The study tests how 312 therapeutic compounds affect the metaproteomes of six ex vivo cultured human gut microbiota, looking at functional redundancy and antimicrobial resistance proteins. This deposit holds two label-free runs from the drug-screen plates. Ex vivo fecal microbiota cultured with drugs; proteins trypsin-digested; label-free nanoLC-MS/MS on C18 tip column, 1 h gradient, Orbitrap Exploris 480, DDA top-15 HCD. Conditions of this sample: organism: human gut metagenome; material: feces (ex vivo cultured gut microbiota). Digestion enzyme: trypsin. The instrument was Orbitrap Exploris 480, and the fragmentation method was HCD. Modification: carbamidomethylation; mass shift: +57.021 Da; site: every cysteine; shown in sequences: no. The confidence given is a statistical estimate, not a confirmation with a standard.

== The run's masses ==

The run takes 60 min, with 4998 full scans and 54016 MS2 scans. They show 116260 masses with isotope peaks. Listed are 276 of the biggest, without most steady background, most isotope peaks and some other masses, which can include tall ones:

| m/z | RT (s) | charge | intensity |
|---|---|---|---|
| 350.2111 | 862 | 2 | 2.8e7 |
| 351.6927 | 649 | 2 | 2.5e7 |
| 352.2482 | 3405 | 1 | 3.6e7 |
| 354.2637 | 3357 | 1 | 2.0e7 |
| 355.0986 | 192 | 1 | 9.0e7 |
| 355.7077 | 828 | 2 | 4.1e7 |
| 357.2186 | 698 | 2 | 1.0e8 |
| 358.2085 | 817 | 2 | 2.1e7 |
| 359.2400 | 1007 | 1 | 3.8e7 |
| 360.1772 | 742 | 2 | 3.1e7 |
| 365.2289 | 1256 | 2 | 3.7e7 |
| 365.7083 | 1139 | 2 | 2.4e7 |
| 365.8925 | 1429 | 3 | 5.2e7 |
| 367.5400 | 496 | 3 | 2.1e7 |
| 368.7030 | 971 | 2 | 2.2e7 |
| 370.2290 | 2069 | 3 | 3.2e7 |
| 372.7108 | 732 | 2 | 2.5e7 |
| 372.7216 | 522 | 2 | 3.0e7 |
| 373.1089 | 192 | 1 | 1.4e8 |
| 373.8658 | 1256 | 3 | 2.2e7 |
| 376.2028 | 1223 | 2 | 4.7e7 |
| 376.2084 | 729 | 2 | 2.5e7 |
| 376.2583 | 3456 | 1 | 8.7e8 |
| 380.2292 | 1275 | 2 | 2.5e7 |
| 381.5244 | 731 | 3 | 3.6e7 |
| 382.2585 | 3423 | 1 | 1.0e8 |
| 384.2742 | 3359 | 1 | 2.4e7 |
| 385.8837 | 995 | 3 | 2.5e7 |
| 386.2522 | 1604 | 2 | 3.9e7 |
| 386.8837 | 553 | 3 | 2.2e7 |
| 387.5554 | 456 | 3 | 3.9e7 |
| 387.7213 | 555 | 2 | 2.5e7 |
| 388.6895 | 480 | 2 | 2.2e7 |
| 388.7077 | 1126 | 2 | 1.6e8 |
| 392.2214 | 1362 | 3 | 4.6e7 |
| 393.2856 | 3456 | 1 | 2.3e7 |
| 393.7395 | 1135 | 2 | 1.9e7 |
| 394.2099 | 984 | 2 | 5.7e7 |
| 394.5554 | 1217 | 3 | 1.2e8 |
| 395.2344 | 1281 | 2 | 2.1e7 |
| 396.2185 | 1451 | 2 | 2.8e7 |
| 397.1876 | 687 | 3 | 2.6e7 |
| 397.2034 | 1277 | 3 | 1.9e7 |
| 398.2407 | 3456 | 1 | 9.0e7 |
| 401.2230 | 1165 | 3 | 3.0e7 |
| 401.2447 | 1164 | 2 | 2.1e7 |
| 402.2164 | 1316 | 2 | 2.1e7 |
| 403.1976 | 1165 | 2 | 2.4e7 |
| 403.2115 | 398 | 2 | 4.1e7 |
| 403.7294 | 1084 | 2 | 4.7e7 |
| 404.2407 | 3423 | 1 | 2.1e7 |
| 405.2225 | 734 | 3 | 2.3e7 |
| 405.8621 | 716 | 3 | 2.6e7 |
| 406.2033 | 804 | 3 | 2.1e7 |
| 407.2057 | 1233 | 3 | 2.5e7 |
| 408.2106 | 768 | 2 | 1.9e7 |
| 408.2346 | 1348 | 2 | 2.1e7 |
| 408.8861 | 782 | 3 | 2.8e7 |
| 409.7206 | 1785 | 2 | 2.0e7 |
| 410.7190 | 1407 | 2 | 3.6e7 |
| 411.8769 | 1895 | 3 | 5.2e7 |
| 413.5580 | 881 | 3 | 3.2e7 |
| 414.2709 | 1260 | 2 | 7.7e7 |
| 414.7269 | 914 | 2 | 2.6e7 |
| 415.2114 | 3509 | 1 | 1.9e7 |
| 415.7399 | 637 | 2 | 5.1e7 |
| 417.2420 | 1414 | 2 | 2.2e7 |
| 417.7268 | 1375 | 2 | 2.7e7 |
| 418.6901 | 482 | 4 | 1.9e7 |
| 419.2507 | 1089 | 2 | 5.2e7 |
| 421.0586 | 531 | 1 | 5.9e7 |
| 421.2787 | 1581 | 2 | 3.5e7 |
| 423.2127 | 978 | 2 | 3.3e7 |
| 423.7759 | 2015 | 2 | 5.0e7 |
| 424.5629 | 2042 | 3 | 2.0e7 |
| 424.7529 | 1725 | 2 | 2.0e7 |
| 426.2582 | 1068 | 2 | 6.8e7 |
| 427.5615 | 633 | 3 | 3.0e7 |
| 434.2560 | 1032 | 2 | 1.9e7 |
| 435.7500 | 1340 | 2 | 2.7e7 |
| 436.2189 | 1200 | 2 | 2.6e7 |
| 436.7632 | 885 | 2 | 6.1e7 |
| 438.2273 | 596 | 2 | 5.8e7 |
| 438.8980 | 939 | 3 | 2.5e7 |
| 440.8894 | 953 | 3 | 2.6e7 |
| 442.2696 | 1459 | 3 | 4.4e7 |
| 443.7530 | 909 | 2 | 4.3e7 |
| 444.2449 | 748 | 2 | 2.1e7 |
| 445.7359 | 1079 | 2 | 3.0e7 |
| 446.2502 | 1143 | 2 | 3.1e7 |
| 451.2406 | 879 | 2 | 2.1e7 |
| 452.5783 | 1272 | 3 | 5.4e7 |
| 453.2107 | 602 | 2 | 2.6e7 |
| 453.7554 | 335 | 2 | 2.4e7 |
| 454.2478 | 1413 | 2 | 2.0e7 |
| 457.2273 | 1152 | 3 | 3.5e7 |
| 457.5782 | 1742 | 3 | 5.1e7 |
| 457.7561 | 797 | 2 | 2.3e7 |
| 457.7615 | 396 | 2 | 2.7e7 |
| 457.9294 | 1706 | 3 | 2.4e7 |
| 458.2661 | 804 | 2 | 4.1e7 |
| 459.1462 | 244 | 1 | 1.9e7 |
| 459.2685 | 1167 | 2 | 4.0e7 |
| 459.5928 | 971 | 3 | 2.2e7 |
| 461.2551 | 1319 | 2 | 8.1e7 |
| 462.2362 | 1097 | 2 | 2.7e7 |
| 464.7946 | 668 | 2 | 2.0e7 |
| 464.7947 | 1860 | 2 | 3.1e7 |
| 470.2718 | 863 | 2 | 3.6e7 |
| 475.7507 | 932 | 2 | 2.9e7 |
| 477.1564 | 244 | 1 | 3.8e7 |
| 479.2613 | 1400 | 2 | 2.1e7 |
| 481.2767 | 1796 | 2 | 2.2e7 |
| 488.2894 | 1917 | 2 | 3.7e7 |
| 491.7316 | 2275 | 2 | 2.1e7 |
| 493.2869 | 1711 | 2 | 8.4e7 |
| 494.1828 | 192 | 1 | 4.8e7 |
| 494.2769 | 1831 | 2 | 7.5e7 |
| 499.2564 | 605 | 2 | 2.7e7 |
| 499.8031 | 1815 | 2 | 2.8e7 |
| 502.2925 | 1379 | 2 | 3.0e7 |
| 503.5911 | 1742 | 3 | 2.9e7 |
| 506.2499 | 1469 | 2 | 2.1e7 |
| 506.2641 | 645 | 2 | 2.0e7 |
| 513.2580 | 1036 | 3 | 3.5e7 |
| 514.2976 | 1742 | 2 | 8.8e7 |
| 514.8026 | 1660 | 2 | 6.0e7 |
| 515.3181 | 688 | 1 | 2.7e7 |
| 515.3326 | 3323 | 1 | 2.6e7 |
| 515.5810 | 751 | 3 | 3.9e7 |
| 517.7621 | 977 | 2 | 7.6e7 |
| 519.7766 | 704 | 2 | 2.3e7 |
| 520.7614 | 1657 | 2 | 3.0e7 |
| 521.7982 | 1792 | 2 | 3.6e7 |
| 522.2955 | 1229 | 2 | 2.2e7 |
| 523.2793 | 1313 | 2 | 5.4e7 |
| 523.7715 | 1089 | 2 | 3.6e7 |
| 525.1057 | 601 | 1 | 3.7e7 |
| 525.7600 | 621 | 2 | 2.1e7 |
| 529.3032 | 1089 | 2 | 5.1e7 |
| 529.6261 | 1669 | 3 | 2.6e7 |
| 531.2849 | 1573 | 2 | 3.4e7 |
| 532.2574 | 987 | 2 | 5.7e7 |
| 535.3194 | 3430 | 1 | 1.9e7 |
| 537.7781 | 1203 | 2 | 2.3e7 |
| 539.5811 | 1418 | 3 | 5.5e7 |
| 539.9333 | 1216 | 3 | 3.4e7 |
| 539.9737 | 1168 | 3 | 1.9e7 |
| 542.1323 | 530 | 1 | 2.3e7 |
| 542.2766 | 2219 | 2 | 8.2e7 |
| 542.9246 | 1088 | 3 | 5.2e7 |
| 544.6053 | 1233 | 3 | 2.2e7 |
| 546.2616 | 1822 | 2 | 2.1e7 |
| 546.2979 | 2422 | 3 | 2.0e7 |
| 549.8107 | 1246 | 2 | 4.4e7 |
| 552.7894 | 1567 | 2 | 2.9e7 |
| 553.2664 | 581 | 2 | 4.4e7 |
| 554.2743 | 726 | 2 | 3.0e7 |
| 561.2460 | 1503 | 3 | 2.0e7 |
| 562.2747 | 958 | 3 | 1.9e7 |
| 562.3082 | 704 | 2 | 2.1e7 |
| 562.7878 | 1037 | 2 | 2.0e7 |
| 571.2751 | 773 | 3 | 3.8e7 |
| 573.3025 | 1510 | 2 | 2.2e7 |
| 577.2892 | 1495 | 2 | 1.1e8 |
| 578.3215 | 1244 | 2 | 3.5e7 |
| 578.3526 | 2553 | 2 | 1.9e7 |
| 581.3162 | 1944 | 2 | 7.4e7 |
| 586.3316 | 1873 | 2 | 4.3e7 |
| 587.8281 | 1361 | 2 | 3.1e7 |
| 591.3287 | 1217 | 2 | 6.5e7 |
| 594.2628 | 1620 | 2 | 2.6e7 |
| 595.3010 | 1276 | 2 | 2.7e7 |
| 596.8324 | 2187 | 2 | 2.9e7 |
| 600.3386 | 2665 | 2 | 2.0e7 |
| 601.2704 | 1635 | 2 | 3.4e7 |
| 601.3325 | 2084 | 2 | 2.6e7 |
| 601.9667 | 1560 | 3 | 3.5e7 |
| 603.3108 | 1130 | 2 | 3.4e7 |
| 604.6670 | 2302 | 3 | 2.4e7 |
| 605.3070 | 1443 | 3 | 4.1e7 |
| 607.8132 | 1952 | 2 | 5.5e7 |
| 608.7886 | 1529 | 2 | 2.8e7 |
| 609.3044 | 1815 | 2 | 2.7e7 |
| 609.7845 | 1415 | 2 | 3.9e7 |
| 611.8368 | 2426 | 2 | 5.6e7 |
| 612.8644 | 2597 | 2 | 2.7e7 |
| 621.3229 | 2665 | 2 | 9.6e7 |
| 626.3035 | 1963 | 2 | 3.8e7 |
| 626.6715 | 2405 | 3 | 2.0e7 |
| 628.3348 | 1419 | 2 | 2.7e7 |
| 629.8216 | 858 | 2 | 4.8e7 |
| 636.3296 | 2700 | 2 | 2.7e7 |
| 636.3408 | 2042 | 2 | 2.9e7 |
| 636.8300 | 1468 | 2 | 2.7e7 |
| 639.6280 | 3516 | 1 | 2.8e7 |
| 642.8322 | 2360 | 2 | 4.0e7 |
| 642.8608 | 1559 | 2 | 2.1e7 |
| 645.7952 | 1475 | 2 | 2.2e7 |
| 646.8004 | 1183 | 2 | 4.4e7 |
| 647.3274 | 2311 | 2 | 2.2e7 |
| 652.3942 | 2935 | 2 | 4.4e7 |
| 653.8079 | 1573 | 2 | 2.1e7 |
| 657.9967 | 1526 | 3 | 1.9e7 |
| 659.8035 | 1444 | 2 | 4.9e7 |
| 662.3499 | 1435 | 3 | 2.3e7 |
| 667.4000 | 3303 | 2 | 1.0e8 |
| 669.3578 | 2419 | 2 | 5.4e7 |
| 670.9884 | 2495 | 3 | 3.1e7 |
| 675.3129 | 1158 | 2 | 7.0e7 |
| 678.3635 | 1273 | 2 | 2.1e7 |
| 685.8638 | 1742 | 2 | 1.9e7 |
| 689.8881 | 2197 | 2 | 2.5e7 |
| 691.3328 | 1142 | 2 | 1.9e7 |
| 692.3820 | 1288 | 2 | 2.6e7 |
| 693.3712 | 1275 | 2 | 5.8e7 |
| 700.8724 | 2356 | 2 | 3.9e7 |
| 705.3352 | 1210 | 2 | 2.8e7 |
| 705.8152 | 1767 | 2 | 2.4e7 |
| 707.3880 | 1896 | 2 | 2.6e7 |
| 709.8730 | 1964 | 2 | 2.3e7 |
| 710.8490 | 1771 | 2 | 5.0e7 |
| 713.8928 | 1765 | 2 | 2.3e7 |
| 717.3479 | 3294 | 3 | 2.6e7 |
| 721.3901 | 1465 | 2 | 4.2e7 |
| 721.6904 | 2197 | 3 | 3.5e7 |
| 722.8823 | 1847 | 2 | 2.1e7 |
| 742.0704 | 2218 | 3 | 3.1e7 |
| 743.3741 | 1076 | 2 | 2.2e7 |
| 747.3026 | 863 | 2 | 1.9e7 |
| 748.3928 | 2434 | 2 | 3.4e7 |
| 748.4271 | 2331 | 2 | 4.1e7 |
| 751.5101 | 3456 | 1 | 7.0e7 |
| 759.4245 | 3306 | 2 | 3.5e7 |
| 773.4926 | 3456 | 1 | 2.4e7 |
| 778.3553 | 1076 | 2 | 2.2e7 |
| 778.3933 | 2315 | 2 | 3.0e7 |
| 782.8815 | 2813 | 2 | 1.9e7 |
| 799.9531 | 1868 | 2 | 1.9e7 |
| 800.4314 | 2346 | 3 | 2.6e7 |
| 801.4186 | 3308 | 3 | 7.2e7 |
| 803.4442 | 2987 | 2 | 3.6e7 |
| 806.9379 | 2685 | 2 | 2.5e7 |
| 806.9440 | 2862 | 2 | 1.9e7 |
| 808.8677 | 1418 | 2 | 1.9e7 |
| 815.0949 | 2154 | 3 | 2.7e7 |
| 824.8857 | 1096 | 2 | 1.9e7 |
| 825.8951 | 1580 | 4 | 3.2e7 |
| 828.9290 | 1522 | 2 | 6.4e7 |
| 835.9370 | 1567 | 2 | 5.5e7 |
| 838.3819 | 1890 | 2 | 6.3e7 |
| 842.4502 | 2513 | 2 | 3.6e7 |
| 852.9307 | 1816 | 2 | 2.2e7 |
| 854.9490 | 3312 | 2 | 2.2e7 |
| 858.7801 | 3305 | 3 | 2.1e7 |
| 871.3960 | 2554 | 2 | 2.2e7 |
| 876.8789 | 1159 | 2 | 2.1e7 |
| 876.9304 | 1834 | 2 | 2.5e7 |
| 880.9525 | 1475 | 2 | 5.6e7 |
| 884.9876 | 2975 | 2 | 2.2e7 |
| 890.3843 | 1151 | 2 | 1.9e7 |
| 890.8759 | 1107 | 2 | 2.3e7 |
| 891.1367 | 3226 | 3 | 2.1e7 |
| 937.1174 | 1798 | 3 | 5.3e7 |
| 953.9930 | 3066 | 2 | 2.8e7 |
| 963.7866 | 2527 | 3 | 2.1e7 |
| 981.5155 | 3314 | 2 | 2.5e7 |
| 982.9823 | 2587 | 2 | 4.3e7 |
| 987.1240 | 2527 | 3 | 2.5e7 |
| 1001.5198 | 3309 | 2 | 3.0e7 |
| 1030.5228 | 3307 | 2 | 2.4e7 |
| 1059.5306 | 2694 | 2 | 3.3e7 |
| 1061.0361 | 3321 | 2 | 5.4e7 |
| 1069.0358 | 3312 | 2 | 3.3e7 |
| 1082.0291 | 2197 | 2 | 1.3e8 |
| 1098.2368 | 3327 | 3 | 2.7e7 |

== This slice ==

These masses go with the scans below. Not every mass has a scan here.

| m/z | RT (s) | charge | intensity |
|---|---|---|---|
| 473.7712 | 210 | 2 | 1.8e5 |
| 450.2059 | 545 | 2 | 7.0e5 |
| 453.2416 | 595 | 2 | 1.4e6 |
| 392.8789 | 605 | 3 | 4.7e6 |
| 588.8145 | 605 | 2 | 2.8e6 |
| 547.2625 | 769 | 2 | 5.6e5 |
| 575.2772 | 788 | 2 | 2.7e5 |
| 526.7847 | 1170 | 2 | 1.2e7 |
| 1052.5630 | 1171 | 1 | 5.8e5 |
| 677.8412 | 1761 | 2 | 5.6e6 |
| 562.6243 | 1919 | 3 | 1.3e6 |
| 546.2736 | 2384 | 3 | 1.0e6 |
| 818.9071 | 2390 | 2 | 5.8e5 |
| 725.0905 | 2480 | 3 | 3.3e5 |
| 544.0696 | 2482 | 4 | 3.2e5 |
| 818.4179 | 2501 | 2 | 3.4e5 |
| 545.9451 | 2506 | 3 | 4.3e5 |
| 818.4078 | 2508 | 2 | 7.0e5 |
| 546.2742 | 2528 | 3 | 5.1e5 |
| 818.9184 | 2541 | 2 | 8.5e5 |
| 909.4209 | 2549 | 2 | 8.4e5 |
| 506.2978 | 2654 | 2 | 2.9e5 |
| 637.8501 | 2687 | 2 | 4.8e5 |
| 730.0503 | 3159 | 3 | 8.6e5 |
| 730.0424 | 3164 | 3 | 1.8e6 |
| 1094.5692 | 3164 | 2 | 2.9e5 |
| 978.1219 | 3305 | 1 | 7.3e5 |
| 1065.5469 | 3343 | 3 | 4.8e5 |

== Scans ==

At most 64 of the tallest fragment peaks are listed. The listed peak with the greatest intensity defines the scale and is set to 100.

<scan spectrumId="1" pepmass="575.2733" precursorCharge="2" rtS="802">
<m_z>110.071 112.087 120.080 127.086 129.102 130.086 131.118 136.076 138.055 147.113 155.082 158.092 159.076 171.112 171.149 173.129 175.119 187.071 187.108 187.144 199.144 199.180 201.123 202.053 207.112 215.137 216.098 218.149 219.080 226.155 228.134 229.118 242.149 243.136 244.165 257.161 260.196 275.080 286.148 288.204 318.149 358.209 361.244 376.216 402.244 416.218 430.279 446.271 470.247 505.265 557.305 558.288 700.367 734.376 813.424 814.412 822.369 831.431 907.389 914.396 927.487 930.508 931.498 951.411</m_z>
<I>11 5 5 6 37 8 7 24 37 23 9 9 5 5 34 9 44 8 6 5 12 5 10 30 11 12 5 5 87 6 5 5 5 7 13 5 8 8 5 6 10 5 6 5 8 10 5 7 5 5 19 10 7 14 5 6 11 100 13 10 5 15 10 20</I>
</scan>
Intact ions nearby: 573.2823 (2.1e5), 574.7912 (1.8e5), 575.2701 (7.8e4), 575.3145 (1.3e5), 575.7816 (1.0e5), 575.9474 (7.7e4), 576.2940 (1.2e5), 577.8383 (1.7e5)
Assigned peaks:
mz,ion
147.113,y1 +K
218.149,y2 +A
376.216,y4 +TG
505.265,y5 +E
822.369,y8 +GME
951.411,y9 +E
199.144,b2 +VV
129.102,y1-H2O
130.086,y1-NH3
201.123,y2-NH3
257.161,y3-H2O
358.209,y4-H2O
914.396,b9-H2O
171.149,a2
Top hit: VVEGMEETGAK
Estimated probability: 0.99

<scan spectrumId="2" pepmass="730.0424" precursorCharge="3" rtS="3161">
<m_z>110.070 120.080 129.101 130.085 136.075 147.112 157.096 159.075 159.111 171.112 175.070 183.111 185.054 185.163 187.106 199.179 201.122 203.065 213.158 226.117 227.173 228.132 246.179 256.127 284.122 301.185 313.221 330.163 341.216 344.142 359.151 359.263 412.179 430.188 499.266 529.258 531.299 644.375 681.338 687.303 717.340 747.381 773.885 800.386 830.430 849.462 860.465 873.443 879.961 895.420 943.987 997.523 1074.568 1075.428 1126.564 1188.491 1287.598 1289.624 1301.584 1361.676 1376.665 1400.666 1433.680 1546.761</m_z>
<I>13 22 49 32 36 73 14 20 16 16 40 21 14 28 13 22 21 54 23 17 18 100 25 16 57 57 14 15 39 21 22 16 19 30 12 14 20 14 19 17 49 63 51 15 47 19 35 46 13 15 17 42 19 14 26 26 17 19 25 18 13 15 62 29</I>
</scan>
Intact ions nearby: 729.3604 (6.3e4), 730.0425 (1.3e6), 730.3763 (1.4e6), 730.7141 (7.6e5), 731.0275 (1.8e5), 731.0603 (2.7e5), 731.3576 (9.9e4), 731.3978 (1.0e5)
Assigned peaks:
mz,ion
147.112,y1 +K
246.179,y2 +V
359.263,y3 +L
747.381,y7
860.465,y8 +I
997.523,y9 +H
499.266,y9++
1126.564,y10 +E
1289.624,y11 +Y
1376.665,y12 +S
1433.680,y13 +G
717.340,y13++
1546.761,y14 +L
773.885,y14++
830.430,y15++ +I
879.961,y16++ +V
943.987,y18++ +GA
203.065,b2 +DS
359.151,b4 +VG
430.188,b5 +A
529.258,b6 +V
129.101,y1-H2O
130.085,y1-NH3
185.054,b2-H2O
284.122,b3-H2O
412.179,b5-H2O
175.070,a2
157.096,VG internal
159.111,SV-CO internal
171.112,AV internal
183.111,IS-H2O internal
185.163,VI-CO internal
187.106,SV internal
199.179,IL-CO internal
201.122,IS internal
213.158,VI internal
227.173,IL internal
228.132,VGA internal
330.163,ISE internal
341.216,GAVI internal
110.070,Imm-H
136.075,Imm-Y
Top hit: DSVGAVILGSYEHISEGDLVK
Estimated probability: 0.99

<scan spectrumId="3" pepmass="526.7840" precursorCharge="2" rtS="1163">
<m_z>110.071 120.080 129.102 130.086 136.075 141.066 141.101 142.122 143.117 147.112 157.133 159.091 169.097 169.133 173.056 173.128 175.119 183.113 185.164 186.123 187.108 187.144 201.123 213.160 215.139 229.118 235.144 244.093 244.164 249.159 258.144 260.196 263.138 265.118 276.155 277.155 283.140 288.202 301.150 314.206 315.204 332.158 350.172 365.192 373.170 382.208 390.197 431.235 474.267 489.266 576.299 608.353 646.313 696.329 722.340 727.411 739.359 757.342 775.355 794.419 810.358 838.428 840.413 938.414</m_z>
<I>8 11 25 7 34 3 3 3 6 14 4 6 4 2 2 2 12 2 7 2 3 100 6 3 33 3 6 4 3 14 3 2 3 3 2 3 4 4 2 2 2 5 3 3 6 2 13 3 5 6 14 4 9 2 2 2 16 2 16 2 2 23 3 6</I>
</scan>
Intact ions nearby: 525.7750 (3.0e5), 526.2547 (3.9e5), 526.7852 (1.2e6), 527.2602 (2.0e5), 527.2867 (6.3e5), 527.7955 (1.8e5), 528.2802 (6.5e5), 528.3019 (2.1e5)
Assigned peaks:
mz,ion
147.112,y1 +K
276.155,y2 +E
390.197,y3 +N
489.266,y4 +V
576.299,y5 +S
739.359,y6 +Y
838.428,y7 +V
215.139,b2 +TI
314.206,b3 +V
129.102,y1-H2O
130.086,y1-NH3
258.144,y2-H2O
373.170,y3-NH3
722.340,y6-NH3
187.144,a2
169.097,SV-H2O internal
185.164,IV-CO internal
187.108,SV internal
213.160,IV internal
235.144,VY-CO internal
244.093,NE internal
263.138,VY internal
283.140,SVN-H2O internal
301.150,SVN internal
332.158,VYS-H2O internal
350.172,VYS internal
136.075,Imm-Y
Top hit: TIVYSVNEK
Estimated probability: 0.99

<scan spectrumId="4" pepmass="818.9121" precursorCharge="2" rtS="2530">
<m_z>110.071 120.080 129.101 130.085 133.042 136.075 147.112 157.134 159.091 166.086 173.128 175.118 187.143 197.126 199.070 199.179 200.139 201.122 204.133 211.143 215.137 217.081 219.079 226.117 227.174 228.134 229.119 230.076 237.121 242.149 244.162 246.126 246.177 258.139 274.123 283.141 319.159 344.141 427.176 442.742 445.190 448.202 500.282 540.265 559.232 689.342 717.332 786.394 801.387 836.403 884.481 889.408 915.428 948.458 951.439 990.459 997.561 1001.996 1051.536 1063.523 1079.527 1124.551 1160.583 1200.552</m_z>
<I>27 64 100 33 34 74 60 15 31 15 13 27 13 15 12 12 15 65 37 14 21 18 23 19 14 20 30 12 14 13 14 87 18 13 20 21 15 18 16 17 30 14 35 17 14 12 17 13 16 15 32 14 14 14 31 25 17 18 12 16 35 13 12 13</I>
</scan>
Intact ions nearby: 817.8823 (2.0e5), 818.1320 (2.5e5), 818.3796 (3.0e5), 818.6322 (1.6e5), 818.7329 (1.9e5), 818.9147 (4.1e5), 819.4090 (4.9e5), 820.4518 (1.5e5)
Assigned peaks:
mz,ion
147.112,y1 +K
204.133,y2 +G
319.159,y3 +N[Deamidated]
448.202,y4 +E
689.342,y6 +IQ
836.403,y7 +F
951.439,y8 +D
1079.527,y9 +K
540.265,y9++
229.119,b2 +DI
344.141,b3 +D
445.190,b4 +T
801.387,b7 +LKD
948.458,b8 +F
717.332,b12++
129.101,y1-H2O
130.085,y1-NH3
559.232,y5-NH3
427.176,b4-H2O
201.122,a2
120.080,Imm-F
Top hit: DIDTLKDFIQEN[Deamidated]GK
Estimated probability: 0.99

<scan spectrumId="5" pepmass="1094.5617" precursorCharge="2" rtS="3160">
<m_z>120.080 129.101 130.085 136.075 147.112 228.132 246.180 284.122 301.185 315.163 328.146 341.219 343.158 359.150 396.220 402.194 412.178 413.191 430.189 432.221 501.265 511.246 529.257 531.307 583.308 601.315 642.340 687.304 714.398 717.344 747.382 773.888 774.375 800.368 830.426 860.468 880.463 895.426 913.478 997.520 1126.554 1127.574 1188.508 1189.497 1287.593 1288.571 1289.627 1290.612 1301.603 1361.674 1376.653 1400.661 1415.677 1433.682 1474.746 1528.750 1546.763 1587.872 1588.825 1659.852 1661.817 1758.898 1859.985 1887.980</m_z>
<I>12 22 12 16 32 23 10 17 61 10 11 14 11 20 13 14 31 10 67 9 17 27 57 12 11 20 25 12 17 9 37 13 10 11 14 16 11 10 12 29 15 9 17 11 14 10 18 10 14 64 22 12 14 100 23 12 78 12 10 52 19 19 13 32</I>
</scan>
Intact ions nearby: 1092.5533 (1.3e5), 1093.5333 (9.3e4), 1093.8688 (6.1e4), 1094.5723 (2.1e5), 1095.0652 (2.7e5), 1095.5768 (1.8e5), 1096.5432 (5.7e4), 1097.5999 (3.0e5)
Same neutral mass as scan 2, in a different charge state and at about the same time. The peaks in common include scan 2's y10, y11, y12, y13, y13++, y14, y14++ and y15++.
Assigned peaks:
mz,ion
147.112,y1 +K
246.180,y2 +V
531.307,y5 +GDL
747.382,y7 +SE
860.468,y8 +I
997.520,y9 +H
1126.554,y10 +E
1289.627,y11 +Y
1376.653,y12 +S
1433.682,y13 +G
717.344,y13++
1546.763,y14 +L
773.888,y14++
1659.852,y15 +I
830.426,y15++
1758.898,y16 +V
359.150,b4
430.189,b5 +A
529.257,b6 +V
642.340,b7 +I
1528.750,b15
129.101,y1-H2O
130.085,y1-NH3
1415.677,y13-H2O
284.122,b3-H2O
412.178,b5-H2O
511.246,b6-H2O
402.194,a5
501.265,a6
228.132,VGA internal
315.163,SVGA internal
136.075,Imm-Y
Top hit: DSVGAVILGSYEHISEGDLVK
Estimated probability: 0.99

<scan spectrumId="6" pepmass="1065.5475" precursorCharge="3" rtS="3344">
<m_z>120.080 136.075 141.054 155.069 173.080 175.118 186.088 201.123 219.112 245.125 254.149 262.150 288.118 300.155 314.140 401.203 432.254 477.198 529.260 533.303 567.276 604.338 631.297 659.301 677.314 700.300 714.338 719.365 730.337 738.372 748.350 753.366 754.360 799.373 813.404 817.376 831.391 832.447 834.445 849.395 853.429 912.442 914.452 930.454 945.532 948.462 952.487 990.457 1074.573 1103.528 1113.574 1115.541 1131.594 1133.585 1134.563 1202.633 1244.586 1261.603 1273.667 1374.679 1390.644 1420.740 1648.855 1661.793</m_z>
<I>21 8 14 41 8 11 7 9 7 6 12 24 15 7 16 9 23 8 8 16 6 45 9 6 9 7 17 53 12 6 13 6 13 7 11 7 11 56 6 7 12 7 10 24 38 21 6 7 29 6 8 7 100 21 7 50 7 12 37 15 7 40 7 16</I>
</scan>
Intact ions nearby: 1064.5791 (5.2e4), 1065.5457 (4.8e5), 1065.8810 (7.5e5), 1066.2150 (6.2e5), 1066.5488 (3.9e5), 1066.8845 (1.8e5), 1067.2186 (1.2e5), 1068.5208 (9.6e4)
Assigned peaks:
mz,ion
175.118,y1 +R
262.150,y2 +S
432.254,y4 +GI
533.303,y5 +T
604.338,y6 +A
719.365,y7 +D
832.447,y8 +I
945.532,y9 +L
1074.573,y10 +E
1131.594,y11 +G
1202.633,y12 +A
1273.667,y13 +A
1420.740,y14 +F
1648.855,y16 +DI
201.123,b2 +LS
748.350,b7
849.395,b8 +T
948.462,b9 +V
1261.603,b12 +GQQ
1374.679,b13 +I
1661.793,b16 +TAD
245.125,y2-NH3
1113.574,y11-H2O
254.149,b3-H2O
567.276,b6-H2O
730.337,b7-H2O
831.391,b8-H2O
930.454,b9-H2O
1115.541,b11-H2O
1244.586,b12-NH3
186.088,GQ internal
219.112,FA internal
288.118,TAD internal
300.155,ADI internal
401.203,ITAD internal
477.198,PSEY internal
677.314,PSEYTV internal
120.080,Imm-F
136.075,Imm-Y
Top hit: LSAPSEYTVGQQITADIFAAGELIDATGISR
Estimated probability: 0.99

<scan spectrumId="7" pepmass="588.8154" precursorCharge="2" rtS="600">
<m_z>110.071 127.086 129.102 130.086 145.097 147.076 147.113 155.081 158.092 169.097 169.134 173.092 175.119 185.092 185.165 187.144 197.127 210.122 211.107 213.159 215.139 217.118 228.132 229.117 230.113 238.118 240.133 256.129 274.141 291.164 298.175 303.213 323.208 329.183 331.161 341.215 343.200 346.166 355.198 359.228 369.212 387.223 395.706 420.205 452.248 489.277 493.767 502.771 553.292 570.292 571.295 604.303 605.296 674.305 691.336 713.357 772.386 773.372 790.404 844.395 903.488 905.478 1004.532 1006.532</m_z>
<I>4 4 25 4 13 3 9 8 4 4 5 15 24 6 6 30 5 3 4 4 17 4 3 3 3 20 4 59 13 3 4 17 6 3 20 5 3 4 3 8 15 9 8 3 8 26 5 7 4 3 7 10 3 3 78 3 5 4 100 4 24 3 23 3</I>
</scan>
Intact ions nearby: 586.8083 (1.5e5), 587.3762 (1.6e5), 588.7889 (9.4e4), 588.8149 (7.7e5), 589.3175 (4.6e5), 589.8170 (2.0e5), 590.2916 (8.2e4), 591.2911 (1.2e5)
Assigned peaks:
mz,ion
175.119,y1 +R
303.213,y2 +K
489.277,y4 +GE
604.303,y5 +D
691.336,y6 +S
790.404,y7 +V
395.706,y7++
903.488,y8 +I
452.248,y8++
1004.532,y9 +T
502.771,y9++
553.292,y10++ +T
173.092,b2 +AT
274.141,b3 +T
387.223,b4 +I
158.092,y1-NH3
674.305,y6-NH3
772.386,y7-H2O
773.372,y7-NH3
493.767,y9-H2O++
155.081,b2-H2O
256.129,b3-H2O
369.212,b4-H2O
145.097,a2
359.228,a4
185.165,IV-CO internal
187.144,TI-CO internal
197.127,TI-H2O internal
213.159,IV internal
215.139,TI internal
Top hit: ATTIVSDGEKR
Estimated probability: 0.99

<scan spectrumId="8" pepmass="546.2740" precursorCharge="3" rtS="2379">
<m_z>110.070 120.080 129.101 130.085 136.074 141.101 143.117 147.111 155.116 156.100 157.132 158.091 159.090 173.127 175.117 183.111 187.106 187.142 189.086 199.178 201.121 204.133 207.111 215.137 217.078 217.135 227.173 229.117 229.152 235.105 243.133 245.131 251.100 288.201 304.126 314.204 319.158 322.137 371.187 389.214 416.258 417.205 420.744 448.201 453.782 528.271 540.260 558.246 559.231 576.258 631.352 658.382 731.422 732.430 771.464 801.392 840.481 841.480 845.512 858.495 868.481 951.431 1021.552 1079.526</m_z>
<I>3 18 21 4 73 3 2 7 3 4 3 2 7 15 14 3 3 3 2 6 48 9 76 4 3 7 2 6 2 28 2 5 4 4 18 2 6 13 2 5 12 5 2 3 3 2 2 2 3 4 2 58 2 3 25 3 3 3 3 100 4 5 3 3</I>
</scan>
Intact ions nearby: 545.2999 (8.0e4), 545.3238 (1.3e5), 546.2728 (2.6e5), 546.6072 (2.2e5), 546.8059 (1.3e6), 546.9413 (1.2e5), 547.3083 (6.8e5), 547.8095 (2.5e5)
Same neutral mass as scan 4, in a different charge state, but 3 min earlier. Recurring here: scan 4's b2, b7, y1, y2, y3, y4, y8 and y9.
Assigned peaks:
mz,ion
147.111,y1 +K
204.133,y2 +G
319.158,y3 +N[Deamidated]
448.201,y4 +E
576.258,y5 +Q
951.431,y8 +DFI
1079.526,y9 +K
229.117,b2 +DI
801.392,b7
129.101,y1-H2O
130.085,y1-NH3
187.106,y2-NH3
558.246,y5-H2O
559.231,y5-NH3
201.121,a2
540.260,precursor-H2O+++
120.080,Imm-F
Top hit: DIDTLKDFIQEN[Deamidated]GK
Estimated probability: 0.99

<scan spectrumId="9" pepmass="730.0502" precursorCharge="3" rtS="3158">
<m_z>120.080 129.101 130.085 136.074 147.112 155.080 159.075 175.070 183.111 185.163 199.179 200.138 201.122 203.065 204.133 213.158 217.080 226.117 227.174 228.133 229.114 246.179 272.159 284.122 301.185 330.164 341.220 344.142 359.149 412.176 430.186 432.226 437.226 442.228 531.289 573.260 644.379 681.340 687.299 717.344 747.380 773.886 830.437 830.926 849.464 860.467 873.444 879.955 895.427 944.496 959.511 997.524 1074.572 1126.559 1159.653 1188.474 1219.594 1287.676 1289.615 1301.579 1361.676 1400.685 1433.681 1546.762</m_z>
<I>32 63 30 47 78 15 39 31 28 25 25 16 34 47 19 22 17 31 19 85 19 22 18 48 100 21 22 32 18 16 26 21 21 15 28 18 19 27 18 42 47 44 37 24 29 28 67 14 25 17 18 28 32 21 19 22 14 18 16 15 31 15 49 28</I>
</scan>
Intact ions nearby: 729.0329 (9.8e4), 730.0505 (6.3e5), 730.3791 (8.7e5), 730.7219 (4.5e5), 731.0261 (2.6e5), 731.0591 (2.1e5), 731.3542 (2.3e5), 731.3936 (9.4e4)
Same neutral mass as scan 5, at another charge and at about the same time. The peaks in common include scan 5's y9, y10, y11, y13, y13++, y14, y14++ and y15++.
Assigned peaks:
mz,ion
147.112,y1 +K
246.179,y2 +V
747.380,y7
860.467,y8 +I
997.524,y9 +H
1126.559,y10 +E
1289.615,y11 +Y
1433.681,y13 +GS
717.344,y13++
1546.762,y14 +L
773.886,y14++
830.437,y15++ +I
879.955,y16++ +V
203.065,b2 +DS
359.149,b4 +VG
430.186,b5 +A
129.101,y1-H2O
130.085,y1-NH3
284.122,b3-H2O
412.176,b5-H2O
175.070,a2
228.133,VGA internal
330.164,ISE internal
136.074,Imm-Y
Top hit: DSVGAVILGSYEHISEGDLVK
Estimated probability: 0.90

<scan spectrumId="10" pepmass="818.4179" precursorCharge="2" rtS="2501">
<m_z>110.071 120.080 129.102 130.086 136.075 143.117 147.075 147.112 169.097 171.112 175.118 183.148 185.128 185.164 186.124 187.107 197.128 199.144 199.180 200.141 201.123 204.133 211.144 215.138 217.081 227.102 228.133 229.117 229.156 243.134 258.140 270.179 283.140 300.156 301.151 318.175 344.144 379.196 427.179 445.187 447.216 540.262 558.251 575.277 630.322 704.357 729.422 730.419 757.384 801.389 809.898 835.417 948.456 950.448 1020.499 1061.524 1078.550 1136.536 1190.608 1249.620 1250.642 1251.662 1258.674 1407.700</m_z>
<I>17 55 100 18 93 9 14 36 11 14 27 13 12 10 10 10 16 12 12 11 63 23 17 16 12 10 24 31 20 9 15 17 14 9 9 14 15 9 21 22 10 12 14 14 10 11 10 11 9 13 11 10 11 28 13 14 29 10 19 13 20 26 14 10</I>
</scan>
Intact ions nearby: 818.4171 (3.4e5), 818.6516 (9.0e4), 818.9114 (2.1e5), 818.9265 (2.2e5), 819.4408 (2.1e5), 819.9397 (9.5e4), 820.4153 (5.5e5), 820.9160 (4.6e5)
Relative to scan 8, this peptide measures about 0.98 Da lighter. Shared peaks include scan 8's b2, b7, y1 and y2. Moved by the same mass: that scan's y3 to 318.175, y4 to 447.216, y5 to 575.277, y8 to 950.448, y9 to 1078.550.
Assigned peaks:
mz,ion
147.112,y1 +K
204.133,y2 +G
318.175,y3 +N
447.216,y4 +E
575.277,y5 +Q
835.417,y7 +FI
950.448,y8 +D
1078.550,y9 +K
1407.700,y12 +DTL
704.357,y12++
229.117,b2 +DI
344.144,b3 +D
445.187,b4 +T
801.389,b7 +LKD
948.456,b8 +F
129.102,y1-H2O
130.086,y1-NH3
186.124,y2-H2O
187.107,y2-NH3
301.151,y3-NH3
558.251,y5-NH3
1061.524,y9-NH3
427.179,b4-H2O
540.262,b5-H2O
201.123,a2
809.898,precursor-NH3++
197.128,TL-H2O internal
215.138,TL internal
217.081,DT internal
120.080,Imm-F
Top hit: DIDTLKDFIQENGK
Estimated probability: 0.99

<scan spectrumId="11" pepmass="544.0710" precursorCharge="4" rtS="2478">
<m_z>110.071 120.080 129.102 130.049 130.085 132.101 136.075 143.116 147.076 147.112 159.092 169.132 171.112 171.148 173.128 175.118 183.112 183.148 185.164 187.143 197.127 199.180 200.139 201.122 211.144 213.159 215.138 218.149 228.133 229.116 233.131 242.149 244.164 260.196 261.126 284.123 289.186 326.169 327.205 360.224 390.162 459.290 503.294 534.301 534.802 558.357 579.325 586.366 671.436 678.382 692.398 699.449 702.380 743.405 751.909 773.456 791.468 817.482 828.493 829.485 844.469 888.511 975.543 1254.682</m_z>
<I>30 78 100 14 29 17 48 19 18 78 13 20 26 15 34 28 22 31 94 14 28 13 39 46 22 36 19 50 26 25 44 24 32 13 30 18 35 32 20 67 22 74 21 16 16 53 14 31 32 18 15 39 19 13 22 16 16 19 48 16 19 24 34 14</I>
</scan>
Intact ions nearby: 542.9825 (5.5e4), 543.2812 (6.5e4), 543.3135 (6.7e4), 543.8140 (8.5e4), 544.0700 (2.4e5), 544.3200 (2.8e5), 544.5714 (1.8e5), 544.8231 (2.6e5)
Assigned peaks:
mz,ion
147.112,y1 +K
218.149,y2 +A
289.186,y3 +A
360.224,y4 +A
459.290,y5 +V
558.357,y6 +V
671.436,y7 +L
579.325,y11++
1254.682,y12 +P
213.159,b2 +VI
327.205,b3 +N
678.382,b6 +IHT
791.468,b7 +I
751.909,b13++
129.102,y1-H2O
130.085,y1-NH3
200.139,y2-H2O
201.122,y2-NH3
773.456,b7-H2O
743.405,b13-NH3++
185.164,a2
242.149,VAA internal
326.169,PLD internal
110.071,Imm-H
Top hit: VINIHTIKPLDEELVVAAAK
Estimated probability: 0.99

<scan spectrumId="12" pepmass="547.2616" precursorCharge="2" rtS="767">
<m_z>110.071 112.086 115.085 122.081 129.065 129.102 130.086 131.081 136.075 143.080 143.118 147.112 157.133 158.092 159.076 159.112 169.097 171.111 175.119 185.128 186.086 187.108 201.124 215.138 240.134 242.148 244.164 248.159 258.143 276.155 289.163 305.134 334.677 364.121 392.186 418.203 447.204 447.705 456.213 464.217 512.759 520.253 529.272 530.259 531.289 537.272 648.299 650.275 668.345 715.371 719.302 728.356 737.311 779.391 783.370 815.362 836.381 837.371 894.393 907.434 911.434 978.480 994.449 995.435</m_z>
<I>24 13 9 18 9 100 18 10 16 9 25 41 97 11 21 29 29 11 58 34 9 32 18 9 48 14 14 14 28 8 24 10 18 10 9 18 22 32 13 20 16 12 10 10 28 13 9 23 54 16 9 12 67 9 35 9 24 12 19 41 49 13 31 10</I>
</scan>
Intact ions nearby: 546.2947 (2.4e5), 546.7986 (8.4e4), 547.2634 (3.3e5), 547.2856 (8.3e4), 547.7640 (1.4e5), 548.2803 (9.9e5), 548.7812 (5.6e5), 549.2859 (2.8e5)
Assigned peaks:
mz,ion
147.112,y1 +K
276.155,y2 +E
464.217,y4 +GM
650.275,y6 +GE
737.311,y7 +S
836.381,y8 +V
994.449,y10 +SA
187.108,b2 +VS
258.143,b3 +A
129.102,y1-H2O
130.086,y1-NH3
719.302,y7-H2O
169.097,b2-H2O
240.134,b3-H2O
159.112,a2
Top hit: VSAVSGEGMEK
Estimated probability: 0.99

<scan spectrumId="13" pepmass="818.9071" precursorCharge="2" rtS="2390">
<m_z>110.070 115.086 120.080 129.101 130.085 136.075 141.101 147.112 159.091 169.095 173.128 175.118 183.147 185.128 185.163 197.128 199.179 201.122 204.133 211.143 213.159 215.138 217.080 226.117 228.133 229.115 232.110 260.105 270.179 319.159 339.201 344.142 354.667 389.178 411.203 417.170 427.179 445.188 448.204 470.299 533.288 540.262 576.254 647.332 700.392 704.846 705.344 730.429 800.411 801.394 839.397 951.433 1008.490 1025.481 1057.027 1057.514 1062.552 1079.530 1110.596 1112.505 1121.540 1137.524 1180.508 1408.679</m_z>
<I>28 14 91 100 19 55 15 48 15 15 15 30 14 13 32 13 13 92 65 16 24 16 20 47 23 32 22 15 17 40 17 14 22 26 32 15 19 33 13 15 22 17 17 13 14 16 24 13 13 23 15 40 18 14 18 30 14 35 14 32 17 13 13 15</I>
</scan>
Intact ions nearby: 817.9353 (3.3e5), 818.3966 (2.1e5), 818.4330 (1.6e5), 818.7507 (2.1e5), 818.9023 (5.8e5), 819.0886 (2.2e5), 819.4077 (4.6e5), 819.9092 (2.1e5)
Same neutral mass as scan 8, at another charge and at about the same time. Shared peaks include scan 8's b7, y1, y2, y3, y4, y5, y8 and y9.
Assigned peaks:
mz,ion
147.112,y1 +K
204.133,y2 +G
319.159,y3 +N[Deamidated]
448.204,y4 +E
576.254,y5 +Q
951.433,y8 +DFI
1079.530,y9 +K
540.262,y9++
647.332,y11++ +TL
1408.679,y12 +D
704.846,y12++
229.115,b2 +DI
344.142,b3 +D
445.188,b4 +T
801.394,b7 +LKD
129.101,y1-H2O
130.085,y1-NH3
427.179,b4-H2O
201.122,a2
120.080,Imm-F
705.344,y12++ isotope
Top hit: DIDTLKDFIQEN[Deamidated]GK
Estimated probability: 0.99

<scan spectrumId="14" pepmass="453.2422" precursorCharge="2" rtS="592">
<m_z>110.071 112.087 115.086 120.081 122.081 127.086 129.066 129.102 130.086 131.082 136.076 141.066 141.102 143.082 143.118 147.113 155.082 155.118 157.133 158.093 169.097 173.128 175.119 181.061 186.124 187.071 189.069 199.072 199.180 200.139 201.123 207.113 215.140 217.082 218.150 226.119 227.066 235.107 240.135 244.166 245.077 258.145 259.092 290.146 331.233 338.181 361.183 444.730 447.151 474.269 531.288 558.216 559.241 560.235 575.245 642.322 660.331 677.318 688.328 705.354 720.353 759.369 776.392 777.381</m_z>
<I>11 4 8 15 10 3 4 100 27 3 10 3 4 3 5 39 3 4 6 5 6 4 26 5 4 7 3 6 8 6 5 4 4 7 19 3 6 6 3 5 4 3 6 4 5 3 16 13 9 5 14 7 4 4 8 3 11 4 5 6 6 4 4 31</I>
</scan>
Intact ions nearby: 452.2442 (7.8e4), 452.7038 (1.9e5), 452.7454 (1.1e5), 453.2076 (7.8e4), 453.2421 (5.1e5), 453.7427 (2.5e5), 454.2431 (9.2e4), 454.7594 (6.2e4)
Assigned peaks:
mz,ion
147.113,y1 +K
218.150,y2 +A
331.233,y3 +I
720.353,y6 +MEE
777.381,y7 +G
186.124,b2 +KG
575.245,b5 +MEE
688.328,b6 +I
759.369,b7 +A
129.102,y1-H2O
130.086,y1-NH3
200.139,y2-H2O
201.123,y2-NH3
169.097,b2-NH3
558.216,b5-NH3
444.730,precursor-NH3++
447.151,GMEE internal
Top hit: KGMEEIAK
Estimated probability: 0.99

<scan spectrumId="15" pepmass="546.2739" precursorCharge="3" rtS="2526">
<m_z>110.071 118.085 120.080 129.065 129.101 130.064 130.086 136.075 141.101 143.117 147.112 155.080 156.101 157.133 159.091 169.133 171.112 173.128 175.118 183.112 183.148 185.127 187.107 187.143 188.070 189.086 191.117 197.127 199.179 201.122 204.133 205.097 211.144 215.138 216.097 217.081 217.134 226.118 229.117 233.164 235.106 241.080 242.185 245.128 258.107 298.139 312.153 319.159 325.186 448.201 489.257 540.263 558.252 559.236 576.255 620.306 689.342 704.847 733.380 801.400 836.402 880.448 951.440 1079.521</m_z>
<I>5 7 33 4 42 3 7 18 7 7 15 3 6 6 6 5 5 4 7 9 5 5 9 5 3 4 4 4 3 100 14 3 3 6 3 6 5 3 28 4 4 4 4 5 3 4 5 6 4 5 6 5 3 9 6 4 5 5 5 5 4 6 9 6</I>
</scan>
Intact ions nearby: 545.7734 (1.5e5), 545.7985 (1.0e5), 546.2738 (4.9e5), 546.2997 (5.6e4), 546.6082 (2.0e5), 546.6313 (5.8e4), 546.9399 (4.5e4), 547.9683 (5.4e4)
Same neutral mass as scan 13, in a different charge state, but 2 min later. The peaks in common include that scan's y2, y3, y4, y5, y8, y9, y9++ and y12++.
Assigned peaks:
mz,ion
147.112,y1 +K
204.133,y2 +G
319.159,y3 +N[Deamidated]
448.201,y4 +E
576.255,y5 +Q
689.342,y6 +I
836.402,y7 +F
951.440,y8 +D
1079.521,y9 +K
540.263,y9++
704.847,y12++ +DTL
229.117,b2 +DI
801.400,b7
129.101,y1-H2O
130.086,y1-NH3
187.107,y2-NH3
558.252,y5-H2O
559.236,y5-NH3
201.122,a2
187.143,TL-CO internal
189.086,DT-CO internal
197.127,TL-H2O internal
215.138,TL internal
217.081,DT internal
242.185,LK internal
258.107,QE internal
120.080,Imm-F
Top hit: DIDTLKDFIQEN[Deamidated]GK
Estimated probability: 0.99

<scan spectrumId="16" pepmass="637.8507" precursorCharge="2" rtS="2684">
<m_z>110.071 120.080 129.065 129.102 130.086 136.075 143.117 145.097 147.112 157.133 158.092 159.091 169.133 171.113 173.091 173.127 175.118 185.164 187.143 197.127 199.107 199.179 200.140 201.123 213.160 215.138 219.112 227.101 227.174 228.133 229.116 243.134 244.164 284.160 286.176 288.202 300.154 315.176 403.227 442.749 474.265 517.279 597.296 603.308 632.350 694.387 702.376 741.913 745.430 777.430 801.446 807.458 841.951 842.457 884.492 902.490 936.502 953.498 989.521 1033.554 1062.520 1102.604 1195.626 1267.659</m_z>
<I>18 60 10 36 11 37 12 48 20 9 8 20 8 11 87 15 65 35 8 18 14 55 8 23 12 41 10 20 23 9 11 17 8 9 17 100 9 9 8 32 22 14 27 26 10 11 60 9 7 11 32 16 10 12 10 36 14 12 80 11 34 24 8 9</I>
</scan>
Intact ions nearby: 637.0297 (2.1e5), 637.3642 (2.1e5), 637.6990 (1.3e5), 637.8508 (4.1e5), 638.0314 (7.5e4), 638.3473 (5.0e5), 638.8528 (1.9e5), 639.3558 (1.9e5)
Assigned peaks:
mz,ion
175.118,y1 +R
403.227,y3 +ID
603.308,y5 +EA
702.376,y6 +V
902.490,y8 +TV
989.521,y9 +S
1102.604,y10 +L
173.091,b2 +TA
286.176,b3 +L
158.092,y1-NH3
442.749,y8-H2O++
145.097,a2
300.154,VEA internal
Top hit: TALSTVVEAIDR
Estimated probability: 0.99

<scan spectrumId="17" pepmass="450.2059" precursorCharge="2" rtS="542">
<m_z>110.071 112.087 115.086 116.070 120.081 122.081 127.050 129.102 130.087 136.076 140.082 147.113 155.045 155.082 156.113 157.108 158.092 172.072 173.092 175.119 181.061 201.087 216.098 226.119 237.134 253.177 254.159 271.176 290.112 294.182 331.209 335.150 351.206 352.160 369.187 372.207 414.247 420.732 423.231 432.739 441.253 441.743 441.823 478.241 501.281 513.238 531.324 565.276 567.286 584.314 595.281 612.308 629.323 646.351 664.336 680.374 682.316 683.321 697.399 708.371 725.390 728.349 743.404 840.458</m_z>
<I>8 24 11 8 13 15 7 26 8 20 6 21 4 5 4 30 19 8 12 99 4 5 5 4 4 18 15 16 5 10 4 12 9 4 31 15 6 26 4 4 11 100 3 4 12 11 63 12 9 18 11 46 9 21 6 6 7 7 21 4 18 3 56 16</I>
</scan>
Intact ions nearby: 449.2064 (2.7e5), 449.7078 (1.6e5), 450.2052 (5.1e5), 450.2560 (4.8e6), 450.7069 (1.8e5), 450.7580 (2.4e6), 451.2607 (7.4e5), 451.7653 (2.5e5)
Assigned peaks:
mz,ion
175.119,y1 +R
331.209,y3 +GV
478.241,y4 +M[Oxidation]
565.276,y5 +S
172.072,b2 +GN
157.108,y1-H2O
158.092,y1-NH3
414.247,y4-CH4SO
501.281,y5-CH4SO
155.045,b2-NH3
112.087,Imm-R-NH3
136.076,Imm-Y
Top hit: GNYSM[Oxidation]GVR
Estimated probability: 0.85
Likely co-fragmented peptide: RPDGSVIR [z=2] - b2 254.159, b3 369.187, b5 513.238, y5 531.324, b6 612.308, y6 646.351, b7 725.390, y7 743.404

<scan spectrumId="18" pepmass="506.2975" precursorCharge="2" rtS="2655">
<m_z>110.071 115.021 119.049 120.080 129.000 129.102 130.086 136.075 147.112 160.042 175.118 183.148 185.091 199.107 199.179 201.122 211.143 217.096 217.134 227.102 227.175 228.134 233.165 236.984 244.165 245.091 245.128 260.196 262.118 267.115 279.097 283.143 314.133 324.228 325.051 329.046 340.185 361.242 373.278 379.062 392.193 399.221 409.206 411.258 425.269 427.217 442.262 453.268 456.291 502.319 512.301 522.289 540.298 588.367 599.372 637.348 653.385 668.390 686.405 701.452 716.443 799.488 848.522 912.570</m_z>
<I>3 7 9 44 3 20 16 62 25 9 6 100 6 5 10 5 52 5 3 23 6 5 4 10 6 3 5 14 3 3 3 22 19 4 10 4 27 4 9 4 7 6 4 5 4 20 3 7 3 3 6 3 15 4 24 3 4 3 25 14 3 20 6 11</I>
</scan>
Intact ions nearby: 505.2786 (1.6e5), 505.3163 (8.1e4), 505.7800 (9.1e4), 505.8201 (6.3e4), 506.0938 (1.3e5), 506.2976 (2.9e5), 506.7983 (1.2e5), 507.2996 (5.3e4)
Assigned peaks:
mz,ion
147.112,y1 +K
260.196,y2 +L
361.242,y3 +T
588.367,y5 +NL
701.452,y6 +L
848.522,y7 +F
129.102,y1-H2O
130.086,y1-NH3
283.143,a2
442.262,LNLT internal
120.080,Imm-F
136.075,Imm-Y
Top hit: YFLNLTLK
Estimated probability: 0.90

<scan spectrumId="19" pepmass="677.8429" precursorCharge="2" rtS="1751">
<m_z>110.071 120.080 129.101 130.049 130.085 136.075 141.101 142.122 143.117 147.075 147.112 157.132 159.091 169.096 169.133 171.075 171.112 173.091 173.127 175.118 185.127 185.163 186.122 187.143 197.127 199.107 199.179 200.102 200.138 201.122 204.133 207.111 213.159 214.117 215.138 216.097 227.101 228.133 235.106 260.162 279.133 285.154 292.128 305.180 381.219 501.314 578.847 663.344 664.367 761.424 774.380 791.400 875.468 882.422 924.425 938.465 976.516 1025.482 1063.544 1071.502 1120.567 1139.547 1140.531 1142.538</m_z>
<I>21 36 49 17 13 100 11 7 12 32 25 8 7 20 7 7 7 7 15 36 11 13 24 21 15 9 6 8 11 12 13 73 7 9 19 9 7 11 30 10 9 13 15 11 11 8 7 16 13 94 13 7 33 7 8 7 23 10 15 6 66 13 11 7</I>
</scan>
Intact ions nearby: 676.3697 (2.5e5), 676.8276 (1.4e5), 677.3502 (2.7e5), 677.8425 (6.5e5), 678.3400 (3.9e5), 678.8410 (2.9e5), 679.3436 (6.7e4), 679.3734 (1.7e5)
Assigned peaks:
mz,ion
175.118,y1 +R
501.314,y4 +NLV
664.367,y5 +Y
761.424,y6 +P
381.219,y6++
875.468,y7 +N
976.516,y8 +T
1063.544,y9 +S
1120.567,y10 +G
235.106,b2 +AY
292.128,b3 +G
207.111,a2
185.163,LV-CO internal
200.138,NL-CO internal
213.159,LV internal
216.097,TN internal
228.133,NL internal
136.075,Imm-Y
Top hit: AYGSTNPYNLVR
Estimated probability: 0.99

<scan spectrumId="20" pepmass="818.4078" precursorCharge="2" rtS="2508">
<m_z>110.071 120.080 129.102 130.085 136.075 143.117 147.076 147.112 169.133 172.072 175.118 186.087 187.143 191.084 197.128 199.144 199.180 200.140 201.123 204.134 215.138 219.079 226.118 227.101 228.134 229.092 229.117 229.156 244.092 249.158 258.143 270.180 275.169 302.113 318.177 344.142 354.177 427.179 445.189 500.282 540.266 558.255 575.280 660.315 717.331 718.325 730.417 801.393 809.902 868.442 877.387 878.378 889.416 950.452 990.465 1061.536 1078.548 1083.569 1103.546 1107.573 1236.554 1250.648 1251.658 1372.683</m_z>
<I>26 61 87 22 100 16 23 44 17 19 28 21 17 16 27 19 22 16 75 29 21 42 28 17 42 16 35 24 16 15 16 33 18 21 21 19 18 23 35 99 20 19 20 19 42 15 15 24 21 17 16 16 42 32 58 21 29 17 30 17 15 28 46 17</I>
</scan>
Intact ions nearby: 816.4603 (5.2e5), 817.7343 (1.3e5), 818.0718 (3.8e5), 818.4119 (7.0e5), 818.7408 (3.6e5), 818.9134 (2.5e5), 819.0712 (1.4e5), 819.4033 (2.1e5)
The same precursor as scan 10 and at about the same time. Shared peaks include that scan's b4, b7, y1, y2, y3, y5, y8 and y9.
Assigned peaks:
mz,ion
147.112,y1 +K
204.134,y2 +G
318.177,y3 +N
575.280,y5 +QE
950.452,y8 +DFI
1078.548,y9 +K
229.117,b2 +DI
344.142,b3 +D
445.189,b4 +T
801.393,b7 +LKD
1061.536,b9 +FI
129.102,y1-H2O
130.085,y1-NH3
558.255,y5-NH3
427.179,b4-H2O
540.266,b5-H2O
201.123,a2
809.902,precursor-NH3++
120.080,Imm-F
Top hit: DIDTLKDFIQENGK
Estimated probability: 0.90
Likely co-fragmented peptide: M[Oxidation]ATFGGNSIINGGILTATGCPQQK [z=3] - b2 219.079, y2 275.169, y4 500.282, y6 717.331, y8 889.416, y9 990.465, y10 1103.546, b13 1236.554

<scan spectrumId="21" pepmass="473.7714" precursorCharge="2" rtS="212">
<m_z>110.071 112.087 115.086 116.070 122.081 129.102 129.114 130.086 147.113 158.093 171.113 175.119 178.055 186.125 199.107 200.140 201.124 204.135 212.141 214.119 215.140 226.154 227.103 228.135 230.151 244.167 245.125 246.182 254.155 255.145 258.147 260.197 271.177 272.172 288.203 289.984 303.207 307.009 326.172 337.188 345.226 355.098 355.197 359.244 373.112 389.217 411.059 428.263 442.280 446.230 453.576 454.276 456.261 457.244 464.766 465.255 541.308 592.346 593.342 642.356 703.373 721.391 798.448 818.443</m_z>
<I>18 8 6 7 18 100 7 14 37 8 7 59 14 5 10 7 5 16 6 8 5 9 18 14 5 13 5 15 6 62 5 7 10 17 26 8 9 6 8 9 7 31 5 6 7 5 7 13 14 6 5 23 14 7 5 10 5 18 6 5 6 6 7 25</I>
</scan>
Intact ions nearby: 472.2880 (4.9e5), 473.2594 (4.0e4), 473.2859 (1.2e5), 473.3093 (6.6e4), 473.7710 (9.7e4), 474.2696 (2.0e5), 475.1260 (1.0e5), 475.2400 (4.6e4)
Assigned peaks:
mz,ion
147.113,y1 +K
204.135,y2 +G
592.346,y5 +PYK
721.391,y6 +E
818.443,y7 +P
226.154,b2 +KP
355.197,b3 +E
129.102,y1-H2O
130.086,y1-NH3
186.125,y2-H2O
703.373,y6-H2O
337.188,b3-H2O
464.766,precursor-H2O++
465.255,precursor-NH3++
Top hit: KPEPYKGK
Estimated probability: 0.95

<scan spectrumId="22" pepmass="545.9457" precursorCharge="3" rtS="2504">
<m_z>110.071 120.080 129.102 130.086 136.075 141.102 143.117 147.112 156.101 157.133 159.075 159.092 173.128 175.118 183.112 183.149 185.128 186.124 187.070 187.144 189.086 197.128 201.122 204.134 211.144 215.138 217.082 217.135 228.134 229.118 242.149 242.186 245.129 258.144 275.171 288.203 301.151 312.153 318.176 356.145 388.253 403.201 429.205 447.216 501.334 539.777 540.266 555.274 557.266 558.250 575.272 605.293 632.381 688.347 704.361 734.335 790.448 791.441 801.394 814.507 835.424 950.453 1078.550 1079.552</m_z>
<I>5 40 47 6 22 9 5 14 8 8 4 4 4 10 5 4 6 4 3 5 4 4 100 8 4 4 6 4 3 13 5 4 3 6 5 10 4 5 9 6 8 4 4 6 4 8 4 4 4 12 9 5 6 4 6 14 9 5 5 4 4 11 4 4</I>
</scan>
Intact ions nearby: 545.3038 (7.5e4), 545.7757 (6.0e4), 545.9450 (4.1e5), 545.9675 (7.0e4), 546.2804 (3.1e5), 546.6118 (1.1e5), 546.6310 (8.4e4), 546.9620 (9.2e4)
The same neutral mass as scan 10, in a different charge state and at about the same time. Shared peaks include scan 10's y2, y3, y4, y5, y7, y8, y9 and y12++.
Assigned peaks:
mz,ion
147.112,y1 +K
204.134,y2 +G
318.176,y3 +N
447.216,y4 +E
575.272,y5 +Q
835.424,y7 +FI
950.453,y8 +D
1078.550,y9 +K
539.777,y9++
704.361,y12++ +DTL
229.118,b2 +DI
801.394,b7
129.102,y1-H2O
130.086,y1-NH3
186.124,y2-H2O
301.151,y3-NH3
429.205,y4-H2O
557.266,y5-H2O
558.250,y5-NH3
201.122,a2
540.266,precursor-NH3+++
187.144,TL-CO internal
189.086,DT-CO internal
197.128,TL-H2O internal
215.138,TL internal
217.082,DT internal
242.149,IQ internal
242.186,LK internal
120.080,Imm-F
1079.552,y9 isotope
Top hit: DIDTLKDFIQENGK
Estimated probability: 0.99
Likely co-fragmented peptide: KYSPEEISAMILQK [z=3] - y2 275.171, y3 388.253, y4 501.334, b5 605.293, y5 632.381, b6 734.335, y7 790.448

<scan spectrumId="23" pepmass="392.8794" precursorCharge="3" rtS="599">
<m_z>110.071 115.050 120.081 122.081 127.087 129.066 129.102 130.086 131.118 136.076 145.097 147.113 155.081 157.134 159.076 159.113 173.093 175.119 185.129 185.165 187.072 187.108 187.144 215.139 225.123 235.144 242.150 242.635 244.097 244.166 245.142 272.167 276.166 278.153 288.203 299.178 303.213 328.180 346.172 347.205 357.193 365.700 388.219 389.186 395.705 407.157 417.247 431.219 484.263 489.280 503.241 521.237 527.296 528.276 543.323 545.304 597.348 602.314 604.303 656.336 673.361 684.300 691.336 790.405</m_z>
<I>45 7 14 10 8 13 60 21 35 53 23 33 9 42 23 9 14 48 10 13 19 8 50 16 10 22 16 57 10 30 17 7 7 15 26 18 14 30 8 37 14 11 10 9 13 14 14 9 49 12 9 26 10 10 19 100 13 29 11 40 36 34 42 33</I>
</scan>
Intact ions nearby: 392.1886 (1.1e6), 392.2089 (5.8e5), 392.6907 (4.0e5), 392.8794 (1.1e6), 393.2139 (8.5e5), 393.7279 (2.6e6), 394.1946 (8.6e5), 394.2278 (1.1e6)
Same neutral mass as scan 7, in a different charge state and at about the same time. The peaks in common include that scan's b2, y1, y2, y4, y5, y6, y7 and y7++.
Assigned peaks:
mz,ion
175.119,y1 +R
303.213,y2 +K
489.280,y4 +GE
245.142,y4++
604.303,y5 +D
691.336,y6 +S
346.172,y6++
790.405,y7 +V
395.705,y7++
173.093,b2 +AT
155.081,b2-H2O
145.097,a2
Top hit: ATTIVSDGEKR
Estimated probability: 0.99

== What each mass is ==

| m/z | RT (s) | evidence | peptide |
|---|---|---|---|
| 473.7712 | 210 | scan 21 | KPEPYKGK |
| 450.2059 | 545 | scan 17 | GNYSM[Oxidation]GVR |
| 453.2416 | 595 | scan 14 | KGMEEIAK |
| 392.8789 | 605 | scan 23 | ATTIVSDGEKR |
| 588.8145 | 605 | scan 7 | ATTIVSDGEKR |
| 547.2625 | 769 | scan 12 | VSAVSGEGMEK |
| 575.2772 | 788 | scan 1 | VVEGMEETGAK |
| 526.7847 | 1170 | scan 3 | TIVYSVNEK |
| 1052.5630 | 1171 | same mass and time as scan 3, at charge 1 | TIVYSVNEK |
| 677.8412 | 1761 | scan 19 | AYGSTNPYNLVR |
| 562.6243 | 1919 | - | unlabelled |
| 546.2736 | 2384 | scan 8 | DIDTLKDFIQEN[Deamidated]GK |
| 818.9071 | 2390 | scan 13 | DIDTLKDFIQEN[Deamidated]GK |
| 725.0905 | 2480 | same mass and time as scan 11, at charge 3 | VINIHTIKPLDEELVVAAAK |
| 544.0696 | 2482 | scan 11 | VINIHTIKPLDEELVVAAAK |
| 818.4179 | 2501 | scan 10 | DIDTLKDFIQENGK |
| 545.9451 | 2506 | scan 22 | DIDTLKDFIQENGK |
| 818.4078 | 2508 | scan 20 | DIDTLKDFIQENGK |
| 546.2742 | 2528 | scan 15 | DIDTLKDFIQEN[Deamidated]GK |
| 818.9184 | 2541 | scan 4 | DIDTLKDFIQEN[Deamidated]GK |
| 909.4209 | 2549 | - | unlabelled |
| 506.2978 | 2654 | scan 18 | YFLNLTLK |
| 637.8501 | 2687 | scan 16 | TALSTVVEAIDR |
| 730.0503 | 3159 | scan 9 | DSVGAVILGSYEHISEGDLVK |
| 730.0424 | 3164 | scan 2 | DSVGAVILGSYEHISEGDLVK |
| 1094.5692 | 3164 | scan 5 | DSVGAVILGSYEHISEGDLVK |
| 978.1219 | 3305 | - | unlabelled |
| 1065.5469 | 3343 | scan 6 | LSAPSEYTVGQQITADIFAAGELIDATGISR |